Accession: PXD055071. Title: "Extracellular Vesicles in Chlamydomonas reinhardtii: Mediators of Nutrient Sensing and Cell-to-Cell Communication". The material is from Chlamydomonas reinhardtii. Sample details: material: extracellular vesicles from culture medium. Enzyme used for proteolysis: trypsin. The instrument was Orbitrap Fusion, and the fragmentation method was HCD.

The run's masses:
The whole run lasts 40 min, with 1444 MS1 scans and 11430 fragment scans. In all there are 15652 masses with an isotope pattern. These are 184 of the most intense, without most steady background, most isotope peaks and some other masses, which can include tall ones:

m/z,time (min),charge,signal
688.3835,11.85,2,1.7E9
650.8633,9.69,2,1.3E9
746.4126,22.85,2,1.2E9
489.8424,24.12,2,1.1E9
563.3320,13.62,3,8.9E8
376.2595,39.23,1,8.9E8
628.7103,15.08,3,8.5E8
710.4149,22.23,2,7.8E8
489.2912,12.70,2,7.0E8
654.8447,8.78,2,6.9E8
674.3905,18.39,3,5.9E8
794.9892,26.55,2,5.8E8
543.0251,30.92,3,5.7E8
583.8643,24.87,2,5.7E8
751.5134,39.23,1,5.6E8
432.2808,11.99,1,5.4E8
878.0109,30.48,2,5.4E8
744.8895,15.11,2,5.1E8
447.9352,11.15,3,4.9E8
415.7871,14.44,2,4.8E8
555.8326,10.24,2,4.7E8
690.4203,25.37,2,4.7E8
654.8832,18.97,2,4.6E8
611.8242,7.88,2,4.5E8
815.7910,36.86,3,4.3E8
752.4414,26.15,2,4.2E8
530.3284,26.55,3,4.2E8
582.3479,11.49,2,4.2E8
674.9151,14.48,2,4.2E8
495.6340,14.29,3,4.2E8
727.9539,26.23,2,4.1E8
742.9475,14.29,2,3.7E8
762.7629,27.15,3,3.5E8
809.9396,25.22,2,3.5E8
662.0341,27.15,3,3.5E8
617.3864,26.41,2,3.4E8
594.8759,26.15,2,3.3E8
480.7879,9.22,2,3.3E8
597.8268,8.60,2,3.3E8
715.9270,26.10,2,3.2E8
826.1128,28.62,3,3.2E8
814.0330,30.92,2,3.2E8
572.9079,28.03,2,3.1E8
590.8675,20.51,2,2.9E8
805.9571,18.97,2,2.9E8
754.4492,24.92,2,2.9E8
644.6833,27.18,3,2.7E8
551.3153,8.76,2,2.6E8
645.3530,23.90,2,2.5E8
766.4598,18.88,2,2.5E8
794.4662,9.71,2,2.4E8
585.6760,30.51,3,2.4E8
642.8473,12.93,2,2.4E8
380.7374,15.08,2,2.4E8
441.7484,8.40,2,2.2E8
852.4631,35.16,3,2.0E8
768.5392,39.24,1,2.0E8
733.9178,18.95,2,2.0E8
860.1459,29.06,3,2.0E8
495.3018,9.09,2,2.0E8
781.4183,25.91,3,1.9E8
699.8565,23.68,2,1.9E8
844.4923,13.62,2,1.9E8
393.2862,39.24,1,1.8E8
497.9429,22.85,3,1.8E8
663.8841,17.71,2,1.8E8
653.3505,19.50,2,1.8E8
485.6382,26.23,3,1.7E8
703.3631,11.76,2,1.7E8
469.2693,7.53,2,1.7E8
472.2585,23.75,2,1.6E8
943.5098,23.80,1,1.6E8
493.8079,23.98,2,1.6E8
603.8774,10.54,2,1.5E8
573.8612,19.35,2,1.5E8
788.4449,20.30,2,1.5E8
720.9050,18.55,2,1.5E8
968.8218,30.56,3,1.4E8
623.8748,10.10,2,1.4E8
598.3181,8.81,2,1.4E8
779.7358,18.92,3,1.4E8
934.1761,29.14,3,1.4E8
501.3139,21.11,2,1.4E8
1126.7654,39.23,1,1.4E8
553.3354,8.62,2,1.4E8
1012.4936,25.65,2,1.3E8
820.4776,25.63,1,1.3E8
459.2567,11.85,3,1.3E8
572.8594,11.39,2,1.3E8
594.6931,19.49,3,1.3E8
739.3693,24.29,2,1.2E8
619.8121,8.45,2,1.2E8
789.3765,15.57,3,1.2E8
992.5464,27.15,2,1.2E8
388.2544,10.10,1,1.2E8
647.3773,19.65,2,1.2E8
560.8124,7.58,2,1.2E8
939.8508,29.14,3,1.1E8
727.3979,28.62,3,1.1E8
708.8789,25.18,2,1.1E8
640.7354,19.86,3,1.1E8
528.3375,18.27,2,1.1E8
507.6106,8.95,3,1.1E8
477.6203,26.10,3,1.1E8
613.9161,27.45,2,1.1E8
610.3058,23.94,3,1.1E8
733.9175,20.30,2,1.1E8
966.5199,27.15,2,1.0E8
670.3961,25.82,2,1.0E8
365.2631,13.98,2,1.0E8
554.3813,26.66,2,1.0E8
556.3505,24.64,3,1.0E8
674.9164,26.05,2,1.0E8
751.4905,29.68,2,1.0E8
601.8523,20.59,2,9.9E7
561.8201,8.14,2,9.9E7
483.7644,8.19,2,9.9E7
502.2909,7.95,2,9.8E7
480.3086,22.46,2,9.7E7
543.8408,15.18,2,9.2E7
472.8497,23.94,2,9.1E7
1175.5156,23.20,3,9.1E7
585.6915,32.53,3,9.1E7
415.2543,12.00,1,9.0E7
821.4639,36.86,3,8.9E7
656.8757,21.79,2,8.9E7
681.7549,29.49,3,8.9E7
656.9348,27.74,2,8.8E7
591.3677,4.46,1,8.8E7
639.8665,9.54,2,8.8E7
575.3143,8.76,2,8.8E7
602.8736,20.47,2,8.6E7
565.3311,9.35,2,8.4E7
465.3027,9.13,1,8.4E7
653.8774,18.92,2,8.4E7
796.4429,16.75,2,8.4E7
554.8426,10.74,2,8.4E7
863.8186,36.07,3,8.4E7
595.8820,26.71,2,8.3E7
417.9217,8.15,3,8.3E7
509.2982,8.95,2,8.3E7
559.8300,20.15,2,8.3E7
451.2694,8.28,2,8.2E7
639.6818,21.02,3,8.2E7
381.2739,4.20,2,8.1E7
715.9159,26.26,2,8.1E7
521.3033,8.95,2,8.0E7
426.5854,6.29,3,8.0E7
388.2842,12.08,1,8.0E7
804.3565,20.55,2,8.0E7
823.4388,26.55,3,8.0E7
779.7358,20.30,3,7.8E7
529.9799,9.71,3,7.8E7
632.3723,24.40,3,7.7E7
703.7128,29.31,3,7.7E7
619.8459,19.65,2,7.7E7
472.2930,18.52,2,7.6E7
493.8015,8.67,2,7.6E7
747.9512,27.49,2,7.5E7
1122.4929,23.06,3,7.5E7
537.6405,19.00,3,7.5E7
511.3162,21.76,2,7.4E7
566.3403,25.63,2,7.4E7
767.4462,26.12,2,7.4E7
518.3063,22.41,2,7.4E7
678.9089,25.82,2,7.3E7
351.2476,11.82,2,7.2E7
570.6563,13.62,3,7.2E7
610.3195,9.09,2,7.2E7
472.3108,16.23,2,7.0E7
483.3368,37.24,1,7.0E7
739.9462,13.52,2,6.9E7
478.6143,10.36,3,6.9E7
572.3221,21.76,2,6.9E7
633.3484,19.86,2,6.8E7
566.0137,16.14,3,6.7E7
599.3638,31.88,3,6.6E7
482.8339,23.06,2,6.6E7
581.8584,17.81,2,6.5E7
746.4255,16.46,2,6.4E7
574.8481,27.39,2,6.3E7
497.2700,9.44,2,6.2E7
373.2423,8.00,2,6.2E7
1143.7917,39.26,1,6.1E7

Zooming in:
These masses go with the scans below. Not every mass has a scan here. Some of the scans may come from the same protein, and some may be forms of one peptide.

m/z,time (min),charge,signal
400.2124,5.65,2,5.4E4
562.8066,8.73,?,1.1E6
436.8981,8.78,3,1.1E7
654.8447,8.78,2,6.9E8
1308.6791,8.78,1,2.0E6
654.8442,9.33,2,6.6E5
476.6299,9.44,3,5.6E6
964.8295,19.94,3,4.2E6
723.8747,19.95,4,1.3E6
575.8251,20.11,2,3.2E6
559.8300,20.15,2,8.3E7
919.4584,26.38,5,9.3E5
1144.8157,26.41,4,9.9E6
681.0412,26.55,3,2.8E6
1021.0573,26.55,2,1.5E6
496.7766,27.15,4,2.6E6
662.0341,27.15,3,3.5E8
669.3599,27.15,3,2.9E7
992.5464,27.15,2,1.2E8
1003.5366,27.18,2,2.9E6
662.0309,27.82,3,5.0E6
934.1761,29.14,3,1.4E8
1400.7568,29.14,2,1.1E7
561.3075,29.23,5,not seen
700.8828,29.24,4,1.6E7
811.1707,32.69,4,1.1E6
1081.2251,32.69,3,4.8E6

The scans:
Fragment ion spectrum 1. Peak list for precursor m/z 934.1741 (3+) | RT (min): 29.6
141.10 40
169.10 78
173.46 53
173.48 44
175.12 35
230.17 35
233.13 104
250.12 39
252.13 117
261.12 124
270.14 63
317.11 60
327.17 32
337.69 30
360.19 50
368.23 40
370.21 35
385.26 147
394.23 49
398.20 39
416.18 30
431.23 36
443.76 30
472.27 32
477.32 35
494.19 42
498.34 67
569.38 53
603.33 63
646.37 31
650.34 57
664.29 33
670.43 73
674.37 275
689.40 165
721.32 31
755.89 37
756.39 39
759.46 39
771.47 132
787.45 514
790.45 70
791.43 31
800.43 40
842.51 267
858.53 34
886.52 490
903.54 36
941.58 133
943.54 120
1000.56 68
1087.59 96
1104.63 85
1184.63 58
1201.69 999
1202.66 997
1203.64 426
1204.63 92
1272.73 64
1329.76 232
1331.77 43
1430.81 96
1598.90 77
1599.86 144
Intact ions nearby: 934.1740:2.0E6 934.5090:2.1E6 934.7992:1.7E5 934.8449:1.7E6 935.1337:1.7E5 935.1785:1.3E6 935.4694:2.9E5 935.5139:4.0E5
Matches:
1. [+229.1629]-TGNTALVGGSDPATGAPYVATTALPIR (99%)
Identified fragments: 141.10 [int(PA-28)] | 169.10 [int(PA)] | 175.12 [y1] | 230.17 [intact tag] | 233.13 [int(PY-28)] | 252.13 [int(PAT-18)] | 261.12 [int(PY)] | 270.14 [int(PAT)] | 317.11 [int(GGSD)] | 327.17 [int(PATG)] | 360.19 [int(PYV)] | 368.23 [y3-17] | 385.26 [y3] | 398.20 [int(PATGA)] | 431.23 [int(APYV)] | 498.34 [y4] | 569.38 [y5] | 603.33 [b4] | 646.37 [a5] | 670.43 [y6] | 674.37 [b5] | 759.46 [a6] | 771.47 [y7] | 787.45 [b6] | 791.43 [y16-17^2] | 842.51 [y8] | 858.53 [a7] | 886.52 [b7] | 941.58 [y9] | 943.54 [b8] | 1000.56 [b9] | 1087.59 [b10] | 1104.63 [y10] | 1184.63 [b11-18] | 1201.69 [y11] | 1272.73 [y12] | 1329.76 [y13] | 1430.81 [y14] | 1598.90 [y16]

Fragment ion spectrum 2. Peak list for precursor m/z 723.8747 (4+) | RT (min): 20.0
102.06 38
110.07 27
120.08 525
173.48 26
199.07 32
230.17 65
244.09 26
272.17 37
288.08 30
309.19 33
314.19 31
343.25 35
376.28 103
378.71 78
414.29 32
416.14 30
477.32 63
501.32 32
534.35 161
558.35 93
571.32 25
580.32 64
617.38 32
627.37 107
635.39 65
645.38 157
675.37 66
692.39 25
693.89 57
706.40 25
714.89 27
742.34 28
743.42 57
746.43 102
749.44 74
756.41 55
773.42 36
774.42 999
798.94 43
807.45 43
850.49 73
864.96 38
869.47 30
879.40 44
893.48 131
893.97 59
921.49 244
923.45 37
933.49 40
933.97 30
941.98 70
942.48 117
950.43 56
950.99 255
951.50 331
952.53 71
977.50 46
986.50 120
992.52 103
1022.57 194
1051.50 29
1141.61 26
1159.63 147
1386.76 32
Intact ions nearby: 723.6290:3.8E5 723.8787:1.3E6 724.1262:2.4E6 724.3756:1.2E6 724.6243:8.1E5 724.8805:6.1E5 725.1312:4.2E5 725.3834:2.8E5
Matches:
1. [+229.1629]-LASGSEFAN[+0.9840]GDQVNIHATTNTGTK[+229.1629] (90%)
Identified fragments: 102.06 [imm E] | 110.07 [imm H] | 120.08 [imm F] | 230.17 [intact tag] | 244.09 [int(DQ)] | 288.08 [int(N[+0.9840]GD)] | 309.19 [y4-18^2] | 343.25 [b1] | 376.28 [y1] | 414.29 [b2] | 416.14 [int(N[+0.9840]GDQ)] | 477.32 [y2] | 501.32 [b3] | 534.35 [y3] | 558.35 [b4] | 571.32 [y9-18^2] | 580.32 [y9^2] | 617.38 [y4-18] | 627.37 [b5-18] | 635.39 [y4] | 645.38 [b5] | 693.89 [y11^2] | 743.42 [y12^2] | 746.43 [a6] | 749.44 [y5] | 756.41 [b6-18] | 774.42 [b6] | 798.94 [y13-17^2] | 807.45 [y13^2] | 850.49 [y6] | 864.96 [y14^2] | 921.49 [b7] | 941.98 [y16-18^2] | 942.48 [y16-17^2] | 950.99 [y16^2] | 977.50 [y17-18^2] | 986.50 [y17^2] | 992.52 [b8] | 1022.57 [y8] | 1141.61 [y9-18] | 1159.63 [y9] | 1386.76 [y11]

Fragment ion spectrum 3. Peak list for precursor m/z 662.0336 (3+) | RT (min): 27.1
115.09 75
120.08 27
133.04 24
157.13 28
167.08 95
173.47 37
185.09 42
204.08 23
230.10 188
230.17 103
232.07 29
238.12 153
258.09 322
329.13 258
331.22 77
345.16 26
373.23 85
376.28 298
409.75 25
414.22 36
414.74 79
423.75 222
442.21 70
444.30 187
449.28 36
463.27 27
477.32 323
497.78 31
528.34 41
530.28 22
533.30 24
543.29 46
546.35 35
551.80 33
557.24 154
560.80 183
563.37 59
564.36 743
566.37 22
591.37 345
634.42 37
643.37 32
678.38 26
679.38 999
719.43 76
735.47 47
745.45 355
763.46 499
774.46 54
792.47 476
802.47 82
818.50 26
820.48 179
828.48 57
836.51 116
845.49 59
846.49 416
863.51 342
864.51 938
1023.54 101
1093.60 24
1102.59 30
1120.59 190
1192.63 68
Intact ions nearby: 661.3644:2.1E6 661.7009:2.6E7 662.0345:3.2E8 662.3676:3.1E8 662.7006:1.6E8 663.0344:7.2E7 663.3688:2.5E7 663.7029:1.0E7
Matches:
1. [+229.1629]-TLFATTPC[+57.0215]ALDSTK[+229.1629] (99%)
Identified fragments: 120.08 [imm F] | 133.04 [imm C(cam)] | 204.08 [int(C[+57.0215]A-28)] | 230.10 [int(PC[+57.0215]-28)] | 230.17 [intact tag] | 232.07 [int(C[+57.0215]A)] | 258.09 [int(PC[+57.0215])] | 329.13 [int(PC[+57.0215]A)] | 331.22 [b1] | 345.16 [int(C[+57.0215]AL)] | 376.28 [y1] | 442.21 [int(PC[+57.0215]AL)] | 444.30 [b2] | 477.32 [y2] | 546.35 [y3-18] | 551.80 [y8-18^2] | 557.24 [int(PC[+57.0215]ALD)] | 560.80 [y8^2] | 564.36 [y3] | 591.37 [b3] | 679.38 [y4] | 735.47 [a5] | 745.45 [b5-18] | 763.46 [b5] | 774.46 [y5-18] | 792.47 [y5] | 836.51 [a6] | 845.49 [y6-18] | 846.49 [b6-18] | 863.51 [y6] | 864.51 [b6] | 1023.54 [y7] | 1120.59 [y8] | 1192.63 [b9]

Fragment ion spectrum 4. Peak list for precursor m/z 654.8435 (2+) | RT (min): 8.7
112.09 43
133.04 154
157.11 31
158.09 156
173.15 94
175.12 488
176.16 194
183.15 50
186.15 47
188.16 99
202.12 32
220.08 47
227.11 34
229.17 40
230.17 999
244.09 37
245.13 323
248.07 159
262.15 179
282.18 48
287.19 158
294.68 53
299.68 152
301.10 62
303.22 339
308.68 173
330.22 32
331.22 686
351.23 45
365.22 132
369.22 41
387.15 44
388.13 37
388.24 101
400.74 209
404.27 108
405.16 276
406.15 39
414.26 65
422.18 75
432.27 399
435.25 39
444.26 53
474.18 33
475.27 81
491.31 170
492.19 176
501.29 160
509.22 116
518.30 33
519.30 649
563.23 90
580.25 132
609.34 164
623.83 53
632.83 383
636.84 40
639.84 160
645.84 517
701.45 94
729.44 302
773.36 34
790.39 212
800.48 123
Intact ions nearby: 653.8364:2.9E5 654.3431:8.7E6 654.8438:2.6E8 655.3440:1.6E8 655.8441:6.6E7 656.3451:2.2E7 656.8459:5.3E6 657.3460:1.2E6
Matches:
1. [+229.1629]-TTSPIASC[+57.0215]SR (99%)
Identified fragments: 112.09 [imm R-17] | 133.04 [imm C(cam)] | 157.11 [y1-18] | 158.09 [y1-17] | 175.12 [y1] | 220.08 [int(SC[+57.0215]-28)] | 230.17 [intact tag] | 245.13 [y2-17] | 248.07 [int(SC[+57.0215])] | 262.15 [y2] | 282.18 [int(PIA)] | 303.22 [a1] | 331.22 [b1] | 369.22 [int(SPIA)] | 404.27 [a2] | 405.16 [y3-17] | 414.26 [b2-18] | 422.18 [y3] | 432.27 [b2] | 491.31 [a3] | 492.19 [y4-17] | 501.29 [b3-18] | 509.22 [y4] | 519.30 [b3] | 563.23 [y5-17] | 580.25 [y5] | 645.84 [precursor-18^2] | 701.45 [a5] | 729.44 [b5] | 773.36 [y7-17] | 790.39 [y7] | 800.48 [b6]

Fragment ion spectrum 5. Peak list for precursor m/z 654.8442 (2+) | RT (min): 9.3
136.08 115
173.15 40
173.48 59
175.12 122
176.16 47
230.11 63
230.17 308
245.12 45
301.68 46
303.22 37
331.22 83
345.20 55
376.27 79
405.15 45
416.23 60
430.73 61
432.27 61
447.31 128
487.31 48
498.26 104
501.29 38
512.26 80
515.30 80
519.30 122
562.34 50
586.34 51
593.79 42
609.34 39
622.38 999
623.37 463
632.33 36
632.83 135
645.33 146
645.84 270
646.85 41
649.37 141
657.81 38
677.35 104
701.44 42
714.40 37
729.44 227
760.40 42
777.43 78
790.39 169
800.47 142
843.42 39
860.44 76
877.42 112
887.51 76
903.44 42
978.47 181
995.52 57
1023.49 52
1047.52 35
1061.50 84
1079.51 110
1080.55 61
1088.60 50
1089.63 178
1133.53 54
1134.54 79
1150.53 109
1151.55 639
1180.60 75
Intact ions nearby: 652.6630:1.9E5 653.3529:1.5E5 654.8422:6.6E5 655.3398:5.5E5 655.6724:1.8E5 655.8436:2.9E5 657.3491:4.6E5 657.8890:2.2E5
The same precursor as scan 4. Shared peaks include that scan's b1, b2, b3, b5, b6, y1 and y7.
Matches:
1. [+229.1629]-TTSPIASC[+57.0215]SR (99%)
Identified fragments: 175.12 [y1] | 230.17 [intact tag] | 245.12 [y2-17] | 303.22 [a1] | 331.22 [b1] | 405.15 [y3-17] | 432.27 [b2] | 501.29 [b3-18] | 519.30 [b3] | 645.84 [precursor-18^2] | 701.44 [a5] | 729.44 [b5] | 790.39 [y7] | 800.47 [b6] | 877.42 [y8] | 887.51 [b7] | 978.47 [y9]
Likely interfering peptide: [+229.1629]-RTDSGNYYQSDAK[+229.1629], 3+, precursor 655.01. Ions: 376.27 [y1] | 447.31 [y2] | 562.34 [y3] | 649.37 [y4] | 777.43 [y5] | 860.44 [b6]

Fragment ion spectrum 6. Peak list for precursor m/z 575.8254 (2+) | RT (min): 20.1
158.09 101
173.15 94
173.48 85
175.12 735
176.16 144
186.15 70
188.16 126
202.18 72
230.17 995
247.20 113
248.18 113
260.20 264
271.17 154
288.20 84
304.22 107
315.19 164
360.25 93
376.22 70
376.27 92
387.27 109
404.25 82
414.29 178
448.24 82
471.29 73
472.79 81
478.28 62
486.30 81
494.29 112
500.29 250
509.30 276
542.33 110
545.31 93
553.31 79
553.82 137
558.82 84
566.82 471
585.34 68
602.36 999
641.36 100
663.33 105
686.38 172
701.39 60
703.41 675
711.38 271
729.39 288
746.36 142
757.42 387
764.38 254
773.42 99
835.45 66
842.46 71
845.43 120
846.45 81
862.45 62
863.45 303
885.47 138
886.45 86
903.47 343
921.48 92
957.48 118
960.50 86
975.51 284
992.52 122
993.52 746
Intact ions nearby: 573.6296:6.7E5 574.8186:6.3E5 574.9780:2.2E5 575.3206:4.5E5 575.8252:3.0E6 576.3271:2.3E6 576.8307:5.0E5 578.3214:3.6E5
Matches:
1. [+229.1629]-W[+31.9898]TNTVLR (90%)
Identified fragments: 158.09 [y1-17] | 175.12 [y1] | 230.17 [intact tag] | 271.17 [y2-17] | 288.20 [y2] | 387.27 [y3] | 448.24 [b1] | 471.29 [y4-17] | 566.82 [precursor-18^2] | 585.34 [y5-17] | 602.36 [y5] | 663.33 [b3] | 686.38 [y6-17] | 703.41 [y6] | 746.36 [b4-18] | 764.38 [b4] | 835.45 [a5] | 845.43 [b5-18] | 863.45 [b5]

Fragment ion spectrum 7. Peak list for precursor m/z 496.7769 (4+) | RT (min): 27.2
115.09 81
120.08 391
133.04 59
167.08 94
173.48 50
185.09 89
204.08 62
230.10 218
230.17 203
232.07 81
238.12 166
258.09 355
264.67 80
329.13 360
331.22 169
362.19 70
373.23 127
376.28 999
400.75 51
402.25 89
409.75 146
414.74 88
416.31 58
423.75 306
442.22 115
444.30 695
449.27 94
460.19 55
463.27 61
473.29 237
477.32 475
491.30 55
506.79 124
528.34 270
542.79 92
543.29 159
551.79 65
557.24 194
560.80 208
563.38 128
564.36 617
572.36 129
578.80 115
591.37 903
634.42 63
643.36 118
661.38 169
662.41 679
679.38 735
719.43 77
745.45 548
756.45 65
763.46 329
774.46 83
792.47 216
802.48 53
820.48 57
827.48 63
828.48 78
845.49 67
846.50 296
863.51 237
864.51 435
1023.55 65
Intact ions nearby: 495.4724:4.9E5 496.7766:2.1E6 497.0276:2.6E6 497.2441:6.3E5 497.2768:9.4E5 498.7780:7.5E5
The same neutral mass as scan 3, at another charge and at about the same time. Shared peaks include scan 3's y1, y2, y3, y4, y5, y6, y7 and y8^2.
Matches:
1. [+229.1629]-TLFATTPC[+57.0215]ALDSTK[+229.1629] (99%)
Identified fragments: 120.08 [imm F] | 133.04 [imm C(cam)] | 204.08 [int(C[+57.0215]A-28)] | 230.10 [int(PC[+57.0215]-28)] | 230.17 [intact tag] | 232.07 [int(C[+57.0215]A)] | 258.09 [int(PC[+57.0215])] | 329.13 [int(PC[+57.0215]A)] | 331.22 [b1] | 376.28 [y1] | 416.31 [a2] | 442.22 [int(PC[+57.0215]AL)] | 444.30 [b2] | 460.19 [int(TTPC[+57.0215])] | 477.32 [y2] | 551.79 [y8-18^2] | 557.24 [int(PC[+57.0215]ALD)] | 560.80 [y8^2] | 563.38 [a3] | 564.36 [y3] | 591.37 [b3] | 634.42 [a4] | 661.38 [y4-18] | 662.41 [b4] | 679.38 [y4] | 745.45 [b5-18] | 763.46 [b5] | 774.46 [y5-18] | 792.47 [y5] | 845.49 [y6-18] | 846.50 [b6-18] | 863.51 [y6] | 864.51 [b6] | 1023.55 [y7]

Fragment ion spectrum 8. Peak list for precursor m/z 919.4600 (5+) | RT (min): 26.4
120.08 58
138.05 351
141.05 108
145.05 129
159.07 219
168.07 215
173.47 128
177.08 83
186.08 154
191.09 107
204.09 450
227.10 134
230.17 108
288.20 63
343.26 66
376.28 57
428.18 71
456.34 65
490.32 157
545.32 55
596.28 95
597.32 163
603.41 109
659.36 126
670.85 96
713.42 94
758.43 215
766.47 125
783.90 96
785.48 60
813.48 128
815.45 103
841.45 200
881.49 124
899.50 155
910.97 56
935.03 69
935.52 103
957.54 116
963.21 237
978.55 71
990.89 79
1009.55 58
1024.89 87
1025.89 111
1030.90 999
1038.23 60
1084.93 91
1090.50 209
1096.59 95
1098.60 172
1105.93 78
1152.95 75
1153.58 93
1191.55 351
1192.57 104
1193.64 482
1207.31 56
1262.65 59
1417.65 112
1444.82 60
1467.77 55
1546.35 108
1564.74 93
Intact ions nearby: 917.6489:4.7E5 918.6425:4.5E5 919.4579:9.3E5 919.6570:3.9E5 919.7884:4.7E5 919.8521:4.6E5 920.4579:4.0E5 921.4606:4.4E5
Matches:
1. [+229.1629]-LLSAGNFSAGDTVNIK[+229.1629]PQQAELR plus an N-glycan near 1705 Da; its composition is open, taking the precursor as the M+1 isotope peak (90%)
Identified fragments: 120.08 [imm F] | 138.05 [ox HexNAc fragment] | 168.07 [ox HexNAc-2H2O] | 186.08 [ox HexNAc-H2O] | 204.09 [ox HexNAc] | 230.17 [intact tag] | 288.20 [y2] | 343.26 [b1] | 456.34 [b2] | 713.42 [y10^2] | 785.48 [b6] | 813.48 [y12^2] | 841.45 [y7] | 899.50 [y14^2] | 935.03 [y15^2] | 963.21 [Y0^3] | 978.55 [y16^2] | 1030.90 [Y1^3] | 1098.60 [Y2^3] | 1262.65 [b11]

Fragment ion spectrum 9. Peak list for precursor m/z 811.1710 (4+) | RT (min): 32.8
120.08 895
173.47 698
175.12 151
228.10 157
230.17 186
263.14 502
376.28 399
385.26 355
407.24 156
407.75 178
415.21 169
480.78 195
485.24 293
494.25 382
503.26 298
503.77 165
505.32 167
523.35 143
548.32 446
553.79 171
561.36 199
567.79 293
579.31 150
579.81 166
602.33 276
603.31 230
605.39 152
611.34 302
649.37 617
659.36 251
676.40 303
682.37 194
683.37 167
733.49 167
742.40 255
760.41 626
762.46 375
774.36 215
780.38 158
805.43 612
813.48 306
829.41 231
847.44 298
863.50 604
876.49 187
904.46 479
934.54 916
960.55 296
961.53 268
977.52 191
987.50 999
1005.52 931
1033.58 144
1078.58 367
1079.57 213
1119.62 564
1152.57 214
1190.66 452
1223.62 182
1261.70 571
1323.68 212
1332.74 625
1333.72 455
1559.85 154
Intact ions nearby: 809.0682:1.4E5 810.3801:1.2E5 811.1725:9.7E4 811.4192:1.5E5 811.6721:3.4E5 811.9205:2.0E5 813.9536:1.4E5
Matches:
1. [+229.1629]-LSGDGTSGTFASGDTVNIAAANAATLTYPLR (99%)
Identified fragments: 120.08 [imm F] | 175.12 [y1] | 230.17 [intact tag] | 385.26 [y3] | 548.32 [y4] | 602.33 [b4] | 649.37 [y5] | 659.36 [b5] | 742.40 [b6-18] | 760.41 [b6] | 762.46 [y6] | 847.44 [b7] | 863.50 [y7] | 904.46 [b8] | 934.54 [y8] | 977.52 [a9] | 987.50 [b9-18] | 1005.52 [b9] | 1119.62 [y10] | 1152.57 [b10] | 1190.66 [y11] | 1223.62 [b11] | 1261.70 [y12] | 1332.74 [y13] | 1559.85 [y15]

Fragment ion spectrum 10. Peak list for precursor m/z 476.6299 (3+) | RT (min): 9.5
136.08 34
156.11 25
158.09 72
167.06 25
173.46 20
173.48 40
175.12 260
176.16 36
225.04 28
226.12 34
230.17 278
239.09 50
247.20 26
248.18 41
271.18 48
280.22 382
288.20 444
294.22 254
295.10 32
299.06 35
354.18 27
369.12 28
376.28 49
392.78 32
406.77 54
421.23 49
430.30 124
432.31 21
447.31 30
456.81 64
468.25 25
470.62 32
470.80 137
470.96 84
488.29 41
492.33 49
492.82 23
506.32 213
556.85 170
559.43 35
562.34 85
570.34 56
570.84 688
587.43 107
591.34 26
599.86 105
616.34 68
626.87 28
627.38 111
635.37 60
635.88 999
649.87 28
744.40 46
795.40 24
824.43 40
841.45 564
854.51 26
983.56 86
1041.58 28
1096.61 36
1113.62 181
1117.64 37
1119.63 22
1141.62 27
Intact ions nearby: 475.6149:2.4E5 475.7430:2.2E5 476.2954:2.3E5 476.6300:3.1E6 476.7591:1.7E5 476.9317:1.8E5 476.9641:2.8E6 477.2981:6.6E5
Matches:
1. [+229.1629]-K[+229.1629]PQQAELR (99%)
Identified fragments: 158.09 [y1-17] | 175.12 [y1] | 226.12 [int(PQ)] | 230.17 [intact tag] | 271.18 [y2-17] | 288.20 [y2] | 294.22 [b1^2] | 354.18 [int(PQQ)] | 406.77 [b3^2] | 421.23 [y7^2] | 470.62 [precursor-18^3] | 470.80 [b4^2] | 470.96 [precursor-17^3] | 488.29 [y4] | 506.32 [b5^2] | 559.43 [a1] | 570.84 [b6^2] | 587.43 [b1] | 616.34 [y5] | 627.38 [b7^2] | 744.40 [y6] | 824.43 [y7-17] | 841.45 [y7]

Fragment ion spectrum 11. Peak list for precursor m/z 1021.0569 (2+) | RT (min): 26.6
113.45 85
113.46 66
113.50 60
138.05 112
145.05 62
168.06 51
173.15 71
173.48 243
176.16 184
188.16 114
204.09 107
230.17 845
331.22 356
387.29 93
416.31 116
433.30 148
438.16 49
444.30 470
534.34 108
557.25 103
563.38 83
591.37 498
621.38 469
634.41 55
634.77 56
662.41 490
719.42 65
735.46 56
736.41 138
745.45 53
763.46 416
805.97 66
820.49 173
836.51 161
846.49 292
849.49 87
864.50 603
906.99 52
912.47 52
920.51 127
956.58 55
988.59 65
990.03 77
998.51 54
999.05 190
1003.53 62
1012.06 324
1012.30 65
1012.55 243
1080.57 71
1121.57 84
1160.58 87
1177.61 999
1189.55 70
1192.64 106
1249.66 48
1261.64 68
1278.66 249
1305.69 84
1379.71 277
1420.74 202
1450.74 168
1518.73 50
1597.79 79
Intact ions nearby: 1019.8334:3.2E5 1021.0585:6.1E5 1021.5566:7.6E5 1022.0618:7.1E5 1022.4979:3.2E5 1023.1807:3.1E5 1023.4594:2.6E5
Matches: none found

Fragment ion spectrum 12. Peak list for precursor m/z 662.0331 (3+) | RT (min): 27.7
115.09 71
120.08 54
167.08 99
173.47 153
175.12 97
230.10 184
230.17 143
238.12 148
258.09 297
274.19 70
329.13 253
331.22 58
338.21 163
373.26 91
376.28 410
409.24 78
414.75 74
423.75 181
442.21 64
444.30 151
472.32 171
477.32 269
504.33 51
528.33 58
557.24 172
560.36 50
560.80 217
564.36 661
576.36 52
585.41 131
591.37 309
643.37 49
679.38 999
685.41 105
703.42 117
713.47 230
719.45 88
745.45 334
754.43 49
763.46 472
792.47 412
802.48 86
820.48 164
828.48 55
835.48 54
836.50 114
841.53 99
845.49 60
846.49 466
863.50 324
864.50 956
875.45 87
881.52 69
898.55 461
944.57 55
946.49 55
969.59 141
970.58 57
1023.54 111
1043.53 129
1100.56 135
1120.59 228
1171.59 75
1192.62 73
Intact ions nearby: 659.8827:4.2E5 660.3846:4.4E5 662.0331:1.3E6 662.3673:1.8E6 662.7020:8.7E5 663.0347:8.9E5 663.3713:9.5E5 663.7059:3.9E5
The same neutral mass as scan 7, at another charge. Shared peaks include that scan's y1, y2, y3, y4, y5, y6, y7 and y8^2.
Matches:
1. [+229.1629]-TLFATTPC[+57.0215]ALDSTK[+229.1629] (99%)
Identified fragments: 120.08 [imm F] | 230.10 [int(PC[+57.0215]-28)] | 230.17 [intact tag] | 258.09 [int(PC[+57.0215])] | 329.13 [int(PC[+57.0215]A)] | 331.22 [b1] | 376.28 [y1] | 442.21 [int(PC[+57.0215]AL)] | 444.30 [b2] | 477.32 [y2] | 557.24 [int(PC[+57.0215]ALD)] | 560.80 [y8^2] | 564.36 [y3] | 591.37 [b3] | 679.38 [y4] | 745.45 [b5-18] | 763.46 [b5] | 792.47 [y5] | 845.49 [y6-18] | 846.49 [b6-18] | 863.50 [y6] | 864.50 [b6] | 1023.54 [y7] | 1120.59 [y8] | 1192.62 [b9]

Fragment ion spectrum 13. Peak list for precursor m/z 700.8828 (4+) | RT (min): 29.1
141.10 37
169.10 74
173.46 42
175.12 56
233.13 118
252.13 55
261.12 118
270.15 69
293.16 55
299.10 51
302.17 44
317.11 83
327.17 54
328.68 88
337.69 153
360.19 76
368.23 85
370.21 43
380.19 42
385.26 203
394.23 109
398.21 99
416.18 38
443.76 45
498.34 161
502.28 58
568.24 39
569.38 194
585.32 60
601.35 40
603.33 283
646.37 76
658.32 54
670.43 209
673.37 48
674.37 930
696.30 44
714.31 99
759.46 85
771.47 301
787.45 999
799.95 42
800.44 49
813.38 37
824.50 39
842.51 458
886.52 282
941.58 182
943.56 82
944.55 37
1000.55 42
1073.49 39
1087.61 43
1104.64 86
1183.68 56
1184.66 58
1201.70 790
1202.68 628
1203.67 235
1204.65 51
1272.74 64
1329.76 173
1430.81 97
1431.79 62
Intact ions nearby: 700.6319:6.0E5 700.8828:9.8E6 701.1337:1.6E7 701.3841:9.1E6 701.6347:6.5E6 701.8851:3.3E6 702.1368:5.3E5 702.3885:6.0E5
Same neutral mass as scan 1, at another charge and at about the same time. Recurring here: that scan's y7, y8, y9, y10, y11, y12, y13 and y14.
Matches:
1. [+229.1629]-TGNTALVGGSDPATGAPYVATTALPIR (99%)
Identified fragments: 141.10 [int(PA-28)] | 169.10 [int(PA)] | 175.12 [y1] | 233.13 [int(PY-28)] | 252.13 [int(PAT-18)] | 261.12 [int(PY)] | 270.15 [int(PAT)] | 317.11 [int(GGSD)] | 327.17 [int(PATG)] | 360.19 [int(PYV)] | 368.23 [y3-17] | 385.26 [y3] | 398.21 [int(PATGA)] | 498.34 [y4] | 502.28 [b3] | 569.38 [y5] | 585.32 [b4-18] | 601.35 [y11^2] | 603.33 [b4] | 646.37 [a5] | 670.43 [y6] | 674.37 [b5] | 759.46 [a6] | 771.47 [y7] | 787.45 [b6] | 799.95 [y16^2] | 800.44 [y16^2 isotope] | 824.50 [y8-18] | 842.51 [y8] | 886.52 [b7] | 941.58 [y9] | 1087.61 [b10] | 1104.64 [y10] | 1183.68 [y11-18] | 1201.70 [y11] | 1272.74 [y12] | 1329.76 [y13] | 1430.81 [y14]

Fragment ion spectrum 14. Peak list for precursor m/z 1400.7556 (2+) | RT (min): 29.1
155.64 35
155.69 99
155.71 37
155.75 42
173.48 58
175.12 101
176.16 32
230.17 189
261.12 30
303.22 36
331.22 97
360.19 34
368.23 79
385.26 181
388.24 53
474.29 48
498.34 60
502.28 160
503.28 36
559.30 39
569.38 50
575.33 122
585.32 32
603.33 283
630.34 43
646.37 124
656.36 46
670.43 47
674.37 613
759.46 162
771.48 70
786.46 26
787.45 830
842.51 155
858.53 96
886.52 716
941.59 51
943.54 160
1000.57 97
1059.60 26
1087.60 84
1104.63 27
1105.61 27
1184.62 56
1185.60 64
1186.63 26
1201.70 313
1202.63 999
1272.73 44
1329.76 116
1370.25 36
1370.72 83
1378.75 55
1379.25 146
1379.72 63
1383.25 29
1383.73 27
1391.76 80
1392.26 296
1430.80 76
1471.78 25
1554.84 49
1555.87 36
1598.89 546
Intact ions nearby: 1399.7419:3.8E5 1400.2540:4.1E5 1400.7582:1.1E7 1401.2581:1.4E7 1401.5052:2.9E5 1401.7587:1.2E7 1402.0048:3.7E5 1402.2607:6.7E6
Same neutral mass as scan 1, at another charge and at about the same time. The peaks in common include that scan's y7, y8, y9, y11, y12, y13, y14 and y16.
Matches:
1. [+229.1629]-TGNTALVGGSDPATGAPYVATTALPIR (99%)
Identified fragments: 175.12 [y1] | 230.17 [intact tag] | 261.12 [int(PY)] | 303.22 [a1] | 331.22 [b1] | 360.19 [int(PYV)] | 368.23 [y3-17] | 385.26 [y3] | 388.24 [b2] | 474.29 [a3] | 498.34 [y4] | 502.28 [b3] | 569.38 [y5] | 575.33 [a4] | 585.32 [b4-18] | 603.33 [b4] | 646.37 [a5] | 656.36 [b5-18] | 670.43 [y6] | 674.37 [b5] | 759.46 [a6] | 771.48 [y7] | 787.45 [b6] | 842.51 [y8] | 858.53 [a7] | 886.52 [b7] | 941.59 [y9] | 943.54 [b8] | 1000.57 [b9] | 1059.60 [a10] | 1087.60 [b10] | 1184.62 [b11-18] | 1185.60 [b11-17] | 1201.70 [y11] | 1202.63 [b11] | 1272.73 [y12] | 1329.76 [y13] | 1370.72 [b13] | 1391.76 [precursor-18^2] | 1392.26 [precursor-17^2] | 1430.80 [y14] | 1471.78 [b14] | 1598.89 [y16]

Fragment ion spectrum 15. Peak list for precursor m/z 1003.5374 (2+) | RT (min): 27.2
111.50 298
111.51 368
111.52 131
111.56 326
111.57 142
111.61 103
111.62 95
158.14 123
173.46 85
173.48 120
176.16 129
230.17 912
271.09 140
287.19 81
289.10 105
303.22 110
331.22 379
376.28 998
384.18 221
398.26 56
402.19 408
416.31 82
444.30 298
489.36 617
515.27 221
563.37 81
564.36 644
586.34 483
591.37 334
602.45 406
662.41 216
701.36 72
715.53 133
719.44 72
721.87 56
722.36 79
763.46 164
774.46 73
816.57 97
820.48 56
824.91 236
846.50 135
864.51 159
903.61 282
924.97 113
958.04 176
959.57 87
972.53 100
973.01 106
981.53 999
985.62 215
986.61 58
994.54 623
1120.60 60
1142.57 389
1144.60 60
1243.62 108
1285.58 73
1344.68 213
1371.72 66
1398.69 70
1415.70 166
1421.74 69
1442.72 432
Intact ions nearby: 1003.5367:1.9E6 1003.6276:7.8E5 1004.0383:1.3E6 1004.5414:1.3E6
Relative to scan 3, this peptide measures about 21.98 Da heavier. Recurring here: that scan's b1, b2, b3, b5, b6, y1 and y3. Moved by the same mass: that scan's y4 to 701.36, y8 to 1142.57.
Matches:
1. [+229.1629]-TLFATTPC[+57.0215]ALDSTK[+229.1629] + a sodium ion in place of a proton (+21.982 Da) (site open) (90%)
Identified fragments: 230.17 [intact tag] | 303.22 [a1] | 331.22 [b1] | 376.28 [y1] | 416.31 [a2] | 444.30 [b2] | 563.37 [a3] | 564.36 [y3] | 591.37 [b3] | 662.41 [b4] | 701.36 [y4] | 763.46 [b5] | 846.50 [b6-18] | 864.51 [b6] | 994.54 [precursor-18^2] | 1142.57 [y8] | 1243.62 [y9] | 1398.69 [y11-17] | 1415.70 [y11] | 1442.72 [b11]

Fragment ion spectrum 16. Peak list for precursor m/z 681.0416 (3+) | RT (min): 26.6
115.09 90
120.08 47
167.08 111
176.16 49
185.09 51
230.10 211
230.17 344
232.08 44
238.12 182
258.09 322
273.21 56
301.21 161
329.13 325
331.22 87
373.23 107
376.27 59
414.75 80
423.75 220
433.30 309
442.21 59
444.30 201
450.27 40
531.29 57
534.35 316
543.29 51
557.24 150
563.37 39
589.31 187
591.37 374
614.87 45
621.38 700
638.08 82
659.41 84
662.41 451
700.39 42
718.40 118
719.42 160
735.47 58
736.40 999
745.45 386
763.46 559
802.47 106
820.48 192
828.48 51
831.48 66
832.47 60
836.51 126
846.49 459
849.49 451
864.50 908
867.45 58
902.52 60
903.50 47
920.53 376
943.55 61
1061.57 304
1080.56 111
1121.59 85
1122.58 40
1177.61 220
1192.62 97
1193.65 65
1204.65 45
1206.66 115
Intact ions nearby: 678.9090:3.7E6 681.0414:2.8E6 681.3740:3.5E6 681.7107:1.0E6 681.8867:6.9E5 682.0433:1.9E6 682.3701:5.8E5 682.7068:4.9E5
Matches: no reliable match

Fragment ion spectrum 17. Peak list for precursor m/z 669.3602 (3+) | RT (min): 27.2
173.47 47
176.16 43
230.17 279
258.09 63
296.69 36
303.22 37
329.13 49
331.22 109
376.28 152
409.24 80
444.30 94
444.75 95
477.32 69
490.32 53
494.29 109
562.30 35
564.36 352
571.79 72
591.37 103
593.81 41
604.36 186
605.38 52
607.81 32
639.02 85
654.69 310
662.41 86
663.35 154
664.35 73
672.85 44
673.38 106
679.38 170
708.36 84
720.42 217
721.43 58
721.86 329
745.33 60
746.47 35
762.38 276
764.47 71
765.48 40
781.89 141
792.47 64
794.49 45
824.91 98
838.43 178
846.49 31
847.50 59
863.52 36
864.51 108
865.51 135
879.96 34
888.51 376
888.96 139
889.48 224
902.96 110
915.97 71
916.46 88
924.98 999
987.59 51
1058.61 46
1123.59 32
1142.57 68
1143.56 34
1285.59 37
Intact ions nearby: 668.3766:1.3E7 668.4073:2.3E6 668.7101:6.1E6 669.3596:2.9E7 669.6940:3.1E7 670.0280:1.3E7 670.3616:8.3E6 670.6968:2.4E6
Same neutral mass and time as scan 15, whose b2, b3, b4, b6, y3 and y8 are here too. So it is probably the same peptide, though this scan can't settle it alone.
Matches: unidentified

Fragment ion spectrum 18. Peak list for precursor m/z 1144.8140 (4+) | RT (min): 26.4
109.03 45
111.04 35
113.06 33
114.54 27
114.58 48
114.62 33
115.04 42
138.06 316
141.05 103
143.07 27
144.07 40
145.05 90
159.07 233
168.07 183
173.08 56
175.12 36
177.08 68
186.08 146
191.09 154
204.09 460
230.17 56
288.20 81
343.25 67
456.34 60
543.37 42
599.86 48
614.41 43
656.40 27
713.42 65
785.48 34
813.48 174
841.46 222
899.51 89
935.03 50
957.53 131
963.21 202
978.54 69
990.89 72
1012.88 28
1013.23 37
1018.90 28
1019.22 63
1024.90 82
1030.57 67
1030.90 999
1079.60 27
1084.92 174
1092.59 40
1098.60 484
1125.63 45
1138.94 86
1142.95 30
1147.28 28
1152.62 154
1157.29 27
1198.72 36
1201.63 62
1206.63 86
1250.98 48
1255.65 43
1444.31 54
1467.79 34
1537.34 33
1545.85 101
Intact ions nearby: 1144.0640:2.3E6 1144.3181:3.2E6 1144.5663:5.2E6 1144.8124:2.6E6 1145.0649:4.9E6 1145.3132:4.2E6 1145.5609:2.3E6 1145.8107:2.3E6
Matches:
1. [+229.1629]-LLSAGNFSAGDTVNIK[+229.1629]PQQAELR with an N-glycan of about 1687 Da, composition not settled, taking the precursor as the M+2 isotope peak (90%)
Identified fragments: 138.06 [ox HexNAc fragment] | 144.07 [ox HexNAc fragment] | 168.07 [ox HexNAc-2H2O] | 175.12 [y1] | 186.08 [ox HexNAc-H2O] | 204.09 [ox HexNAc] | 230.17 [intact tag] | 288.20 [y2] | 343.25 [b1] | 456.34 [b2] | 543.37 [b3] | 599.86 [y8^2] | 614.41 [b4] | 656.40 [y9^2] | 713.42 [y10^2] | 785.48 [b6] | 813.48 [y12^2] | 841.46 [y7] | 899.51 [y14^2] | 935.03 [y15^2] | 963.21 [Y0^3] | 978.54 [y16^2] | 1030.90 [Y1^3] | 1098.60 [Y2^3] | 1147.28 [Y2+Fuc^3] | 1152.62 [Y3^3] | 1198.72 [y8] | 1206.63 [Y4^3] | 1444.31 [Y0^2] | 1545.85 [Y1^2]

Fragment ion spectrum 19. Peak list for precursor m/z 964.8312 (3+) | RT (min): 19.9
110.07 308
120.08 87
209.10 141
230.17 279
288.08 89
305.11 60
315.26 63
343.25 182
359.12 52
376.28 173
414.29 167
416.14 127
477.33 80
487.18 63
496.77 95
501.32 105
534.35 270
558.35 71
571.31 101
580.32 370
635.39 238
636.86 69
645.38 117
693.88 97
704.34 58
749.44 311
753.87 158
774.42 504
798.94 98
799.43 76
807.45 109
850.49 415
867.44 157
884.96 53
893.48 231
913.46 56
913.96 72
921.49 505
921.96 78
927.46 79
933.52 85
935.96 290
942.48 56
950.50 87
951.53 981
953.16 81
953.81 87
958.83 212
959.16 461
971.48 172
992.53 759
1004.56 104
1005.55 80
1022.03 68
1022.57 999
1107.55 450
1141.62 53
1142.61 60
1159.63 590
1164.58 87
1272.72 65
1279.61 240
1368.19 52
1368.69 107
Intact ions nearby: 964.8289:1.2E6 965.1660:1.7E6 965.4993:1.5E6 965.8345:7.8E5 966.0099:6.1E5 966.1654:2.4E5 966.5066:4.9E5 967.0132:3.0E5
Same neutral mass as scan 2, at another charge and at about the same time. Recurring here: scan 2's y4, y5, y6, y8, y9, y9^2, y11^2 and y13^2.
Matches:
1. [+229.1629]-LASGSEFAN[+0.9840]GDQVNIHATTNTGTK[+229.1629] (99%)
Identified fragments: 110.07 [imm H] | 120.08 [imm F] | 209.10 [int(HA)] | 230.17 [intact tag] | 288.08 [int(N[+0.9840]GD)] | 315.26 [a1] | 343.25 [b1] | 359.12 [int(AN[+0.9840]GD)] | 376.28 [y1] | 414.29 [b2] | 416.14 [int(N[+0.9840]GDQ)] | 477.33 [y2] | 501.32 [b3] | 534.35 [y3] | 558.35 [b4] | 571.31 [y9-18^2] | 580.32 [y9^2] | 635.39 [y4] | 636.86 [y10^2] | 645.38 [b5] | 693.88 [y11^2] | 749.44 [y5] | 774.42 [b6] | 798.94 [y13-17^2] | 807.45 [y13^2] | 850.49 [y6] | 884.96 [y15-17^2] | 893.48 [y15^2] | 921.49 [b7] | 927.46 [b16-17^2] | 933.52 [y7-18] | 935.96 [b16^2] | 942.48 [y16-17^2] | 951.53 [y7] | 958.83 [precursor-18^3] | 959.16 [precursor-17^3] | 971.48 [b17^2] | 992.53 [b8] | 1004.56 [y8-18] | 1005.55 [y8-17] | 1022.57 [y8] | 1107.55 [b9] | 1141.62 [y9-18] | 1142.61 [y9-17] | 1159.63 [y9] | 1164.58 [b10] | 1272.72 [y10] | 1279.61 [b11]

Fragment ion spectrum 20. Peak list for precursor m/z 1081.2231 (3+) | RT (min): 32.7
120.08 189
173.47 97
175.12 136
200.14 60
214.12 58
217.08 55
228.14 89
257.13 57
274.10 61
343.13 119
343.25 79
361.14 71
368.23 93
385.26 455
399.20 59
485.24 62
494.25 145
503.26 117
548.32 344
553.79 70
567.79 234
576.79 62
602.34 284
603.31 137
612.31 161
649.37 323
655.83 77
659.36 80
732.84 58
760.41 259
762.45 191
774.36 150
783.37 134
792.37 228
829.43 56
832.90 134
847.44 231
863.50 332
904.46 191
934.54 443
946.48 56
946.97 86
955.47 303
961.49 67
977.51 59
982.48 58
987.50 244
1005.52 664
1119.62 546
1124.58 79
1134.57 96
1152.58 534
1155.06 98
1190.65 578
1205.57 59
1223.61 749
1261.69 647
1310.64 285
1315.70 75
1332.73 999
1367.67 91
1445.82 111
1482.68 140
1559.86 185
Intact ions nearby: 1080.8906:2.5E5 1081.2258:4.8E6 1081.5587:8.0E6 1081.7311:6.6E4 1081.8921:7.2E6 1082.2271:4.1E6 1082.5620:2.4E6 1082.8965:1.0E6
The same neutral mass as scan 9, at another charge and at about the same time. The peaks in common include scan 9's y6, y7, y8, y10, y11, y12, y13 and y15.
Matches:
1. [+229.1629]-LSGDGTSGTFASGDTVNIAAANAATLTYPLR (99%)
Identified fragments: 120.08 [imm F] | 175.12 [y1] | 200.14 [int(NI-28)] | 214.12 [int(VN)] | 217.08 [int(DT)] | 228.14 [int(NI)] | 257.13 [int(AAN)] | 274.10 [int(DGT)] | 343.25 [b1] | 361.14 [int(DGTS)] | 368.23 [y3-17] | 385.26 [y3] | 548.32 [y4] | 602.34 [b4] | 649.37 [y5] | 659.36 [b5] | 760.41 [b6] | 762.45 [y6] | 829.43 [b7-18] | 847.44 [b7] | 863.50 [y7] | 904.46 [b8] | 934.54 [y8] | 987.50 [b9-18] | 1119.62 [y10] | 1124.58 [a10] | 1134.57 [b10-18] | 1152.58 [b10] | 1190.65 [y11] | 1223.61 [b11] | 1261.69 [y12] | 1310.64 [b12] | 1315.70 [y13-17] | 1332.73 [y13] | 1367.67 [b13] | 1445.82 [y14] | 1482.68 [b14] | 1559.86 [y15]

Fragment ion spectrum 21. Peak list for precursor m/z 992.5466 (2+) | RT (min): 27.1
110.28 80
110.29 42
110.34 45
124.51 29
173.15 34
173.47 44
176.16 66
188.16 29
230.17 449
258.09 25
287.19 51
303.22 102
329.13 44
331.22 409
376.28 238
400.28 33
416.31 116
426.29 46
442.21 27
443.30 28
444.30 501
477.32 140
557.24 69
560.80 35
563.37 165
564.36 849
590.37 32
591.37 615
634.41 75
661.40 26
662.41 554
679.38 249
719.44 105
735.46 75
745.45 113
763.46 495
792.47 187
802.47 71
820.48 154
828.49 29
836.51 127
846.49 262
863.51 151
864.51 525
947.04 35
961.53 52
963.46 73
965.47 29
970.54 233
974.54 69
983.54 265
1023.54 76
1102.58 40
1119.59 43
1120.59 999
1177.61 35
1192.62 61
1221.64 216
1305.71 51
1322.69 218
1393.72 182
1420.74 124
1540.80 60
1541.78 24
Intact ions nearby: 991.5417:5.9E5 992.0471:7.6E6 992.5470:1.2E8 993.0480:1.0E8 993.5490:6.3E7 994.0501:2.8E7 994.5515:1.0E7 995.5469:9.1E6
Same neutral mass as scan 7, at another charge and at about the same time. Shared peaks include scan 7's y1, y2, y3, y4, y5, y6, y7 and y8^2.
Matches:
1. [+229.1629]-TLFATTPC[+57.0215]ALDSTK[+229.1629] (99%)
Identified fragments: 230.17 [intact tag] | 258.09 [int(PC[+57.0215])] | 303.22 [a1] | 329.13 [int(PC[+57.0215]A)] | 331.22 [b1] | 376.28 [y1] | 416.31 [a2] | 426.29 [b2-18] | 442.21 [int(PC[+57.0215]AL)] | 444.30 [b2] | 477.32 [y2] | 557.24 [int(PC[+57.0215]ALD)] | 560.80 [y8^2] | 563.37 [a3] | 564.36 [y3] | 591.37 [b3] | 634.41 [a4] | 662.41 [b4] | 679.38 [y4] | 735.46 [a5] | 745.45 [b5-18] | 763.46 [b5] | 792.47 [y5] | 836.51 [a6] | 846.49 [b6-18] | 863.51 [y6] | 864.51 [b6] | 983.54 [precursor-18^2] | 1023.54 [y7] | 1102.58 [y8-18] | 1120.59 [y8] | 1192.62 [b9] | 1221.64 [y9] | 1305.71 [b10] | 1322.69 [y10] | 1393.72 [y11] | 1420.74 [b11] | 1540.80 [y12]

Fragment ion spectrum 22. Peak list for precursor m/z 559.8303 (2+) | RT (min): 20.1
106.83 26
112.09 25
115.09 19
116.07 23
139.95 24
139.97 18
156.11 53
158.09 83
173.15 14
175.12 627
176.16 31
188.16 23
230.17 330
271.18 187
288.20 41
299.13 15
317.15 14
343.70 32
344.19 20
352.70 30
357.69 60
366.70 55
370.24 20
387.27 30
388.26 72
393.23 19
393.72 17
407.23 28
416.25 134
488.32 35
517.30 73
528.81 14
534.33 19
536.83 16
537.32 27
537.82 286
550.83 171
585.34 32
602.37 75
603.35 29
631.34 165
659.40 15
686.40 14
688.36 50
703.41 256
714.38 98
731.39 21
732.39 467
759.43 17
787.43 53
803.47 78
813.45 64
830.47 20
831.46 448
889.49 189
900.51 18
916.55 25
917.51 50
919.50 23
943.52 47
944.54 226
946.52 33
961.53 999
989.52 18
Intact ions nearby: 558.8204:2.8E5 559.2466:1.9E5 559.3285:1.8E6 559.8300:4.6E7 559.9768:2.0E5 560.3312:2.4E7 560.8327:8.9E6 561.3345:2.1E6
Against scan 6, this peptide measures about 31.99 Da lighter. Shared peaks include scan 6's y1, y2, y3, y5 and y6. Moved by the same mass: scan 6's b1 to 416.25, b3 to 631.34, b4 to 732.39, b5 to 831.46.
Matches:
1. [+229.1629]-WTNTVLR (99%)
Identified fragments: 112.09 [imm R-17] | 158.09 [y1-17] | 175.12 [y1] | 230.17 [intact tag] | 271.18 [y2-17] | 288.20 [y2] | 299.13 [int(TNT-18)] | 317.15 [int(TNT)] | 343.70 [y6-17^2] | 370.24 [y3-17] | 387.27 [y3] | 388.26 [a1] | 416.25 [b1] | 488.32 [y4] | 517.30 [b2] | 550.83 [precursor-18^2] | 585.34 [y5-17] | 602.37 [y5] | 603.35 [a3] | 631.34 [b3] | 686.40 [y6-17] | 703.41 [y6] | 714.38 [b4-18] | 732.39 [b4] | 803.47 [a5] | 813.45 [b5-18] | 831.46 [b5] | 916.55 [a6] | 944.54 [b6]

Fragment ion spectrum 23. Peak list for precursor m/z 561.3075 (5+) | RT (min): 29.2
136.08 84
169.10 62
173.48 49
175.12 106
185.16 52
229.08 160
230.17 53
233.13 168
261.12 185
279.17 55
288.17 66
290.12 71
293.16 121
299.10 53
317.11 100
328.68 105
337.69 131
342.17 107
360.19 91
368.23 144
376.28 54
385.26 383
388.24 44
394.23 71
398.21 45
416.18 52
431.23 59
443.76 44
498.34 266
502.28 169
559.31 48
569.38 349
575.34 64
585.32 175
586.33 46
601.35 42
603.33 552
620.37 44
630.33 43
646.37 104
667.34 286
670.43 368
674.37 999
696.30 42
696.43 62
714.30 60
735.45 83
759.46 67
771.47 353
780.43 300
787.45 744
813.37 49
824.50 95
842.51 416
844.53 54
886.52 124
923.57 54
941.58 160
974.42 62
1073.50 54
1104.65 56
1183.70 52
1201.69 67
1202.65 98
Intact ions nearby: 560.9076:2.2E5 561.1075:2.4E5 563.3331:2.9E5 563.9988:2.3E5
Matches:
1. [+229.1629]-TGNTALVGGSDPATGAPYVATTALPIR selected as M+2 (99%)
Identified fragments: 136.08 [imm Y] | 169.10 [int(PA)] | 175.12 [y1] | 230.17 [intact tag] | 233.13 [int(PY-28)] | 261.12 [int(PY)] | 317.11 [int(GGSD)] | 360.19 [int(PYV)] | 368.23 [y3-17] | 385.26 [y3] | 388.24 [b2] | 431.23 [int(APYV)] | 498.34 [y4] | 502.28 [b3] | 569.38 [y5] | 575.34 [a4] | 585.32 [b4-18] | 601.35 [y11^2] | 603.33 [b4] | 646.37 [a5] | 670.43 [y6] | 674.37 [b5] | 759.46 [a6] | 771.47 [y7] | 787.45 [b6] | 824.50 [y8-18] | 842.51 [y8] | 886.52 [b7] | 923.57 [y9-18] | 941.58 [y9] | 1104.65 [y10] | 1201.69 [y11]

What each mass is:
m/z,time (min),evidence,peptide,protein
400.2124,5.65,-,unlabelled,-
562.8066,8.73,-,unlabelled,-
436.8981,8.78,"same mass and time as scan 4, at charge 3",[+229.1629]-TTSPIASC[+57.0215]SR,Uncharacterized protein (A0A2K3CNK7)
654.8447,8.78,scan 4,[+229.1629]-TTSPIASC[+57.0215]SR,Uncharacterized protein (A0A2K3CNK7)
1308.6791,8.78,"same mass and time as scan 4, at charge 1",[+229.1629]-TTSPIASC[+57.0215]SR,Uncharacterized protein (A0A2K3CNK7)
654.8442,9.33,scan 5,[+229.1629]-TTSPIASC[+57.0215]SR,Uncharacterized protein (A0A2K3CNK7)
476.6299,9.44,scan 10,[+229.1629]-K[+229.1629]PQQAELR,Uncharacterized protein (A0A2K3CNK7)
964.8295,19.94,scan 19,[+229.1629]-LASGSEFAN[+0.9840]GDQVNIHATTNTGTK[+229.1629],Uncharacterized protein (A0A2K3CNK7)
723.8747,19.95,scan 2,[+229.1629]-LASGSEFAN[+0.9840]GDQVNIHATTNTGTK[+229.1629],Uncharacterized protein (A0A2K3CNK7)
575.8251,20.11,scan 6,[+229.1629]-W[+31.9898]TNTVLR,Uncharacterized protein (A0A2K3CNK7)
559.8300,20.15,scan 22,[+229.1629]-WTNTVLR,Uncharacterized protein (A0A2K3CNK7)
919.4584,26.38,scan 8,"[+229.1629]-LLSAGNFSAGDTVNIK[+229.1629]PQQAELR, glycosylated (about 1705 Da of glycan, composition uncertain), taking the precursor as the M+1 isotope peak",Uncharacterized protein (A0A2K3CNK7)
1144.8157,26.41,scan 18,"[+229.1629]-LLSAGNFSAGDTVNIK[+229.1629]PQQAELR with an N-glycan of about 1687 Da, composition not settled, taking the precursor as the M+2 isotope peak",Uncharacterized protein (A0A2K3CNK7)
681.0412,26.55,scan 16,unlabelled,-
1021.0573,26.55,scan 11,unlabelled,-
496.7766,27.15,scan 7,[+229.1629]-TLFATTPC[+57.0215]ALDSTK[+229.1629],Uncharacterized protein (A0A2K3CNK7)
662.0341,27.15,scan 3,[+229.1629]-TLFATTPC[+57.0215]ALDSTK[+229.1629],Uncharacterized protein (A0A2K3CNK7)
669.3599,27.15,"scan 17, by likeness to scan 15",[+229.1629]-TLFATTPC[+57.0215]ALDSTK[+229.1629] + a sodium ion in place of a proton (+21.982 Da) (site open),Uncharacterized protein (A0A2K3CNK7)
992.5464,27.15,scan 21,[+229.1629]-TLFATTPC[+57.0215]ALDSTK[+229.1629],Uncharacterized protein (A0A2K3CNK7)
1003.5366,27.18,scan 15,"[+229.1629]-TLFATTPC[+57.0215]ALDSTK[+229.1629] and a sodium ion in place of a proton (+21.982 Da), position not fixed by the fragments",Uncharacterized protein (A0A2K3CNK7)
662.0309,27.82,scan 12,[+229.1629]-TLFATTPC[+57.0215]ALDSTK[+229.1629],Uncharacterized protein (A0A2K3CNK7)
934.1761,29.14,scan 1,[+229.1629]-TGNTALVGGSDPATGAPYVATTALPIR,Uncharacterized protein (A0A2K3CNK7)
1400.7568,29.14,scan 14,[+229.1629]-TGNTALVGGSDPATGAPYVATTALPIR,Uncharacterized protein (A0A2K3CNK7)
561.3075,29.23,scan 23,[+229.1629]-TGNTALVGGSDPATGAPYVATTALPIR selected as M+2,Uncharacterized protein (A0A2K3CNK7)
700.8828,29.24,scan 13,[+229.1629]-TGNTALVGGSDPATGAPYVATTALPIR,Uncharacterized protein (A0A2K3CNK7)
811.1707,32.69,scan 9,[+229.1629]-LSGDGTSGTFASGDTVNIAAANAATLTYPLR,Uncharacterized protein (A0A2K3CNK7)
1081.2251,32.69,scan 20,[+229.1629]-LSGDGTSGTFASGDTVNIAAANAATLTYPLR,Uncharacterized protein (A0A2K3CNK7)

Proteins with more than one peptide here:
- Scans 1, 2, 3, 4, 5, 6, 7, 8, 9, 10, 12, 13, 14, 15, 18, 19, 20, 21, 22 and 23: 8 peptides of Uncharacterized protein (CHLRE_18g750047v5, A0A2K3CNK7). These scans cover residues 3183-3213, 3275-3288, 3295-3318, 3551-3577, 3624-3633, 3774-3780 and 3867-3889 of its 4534 residues.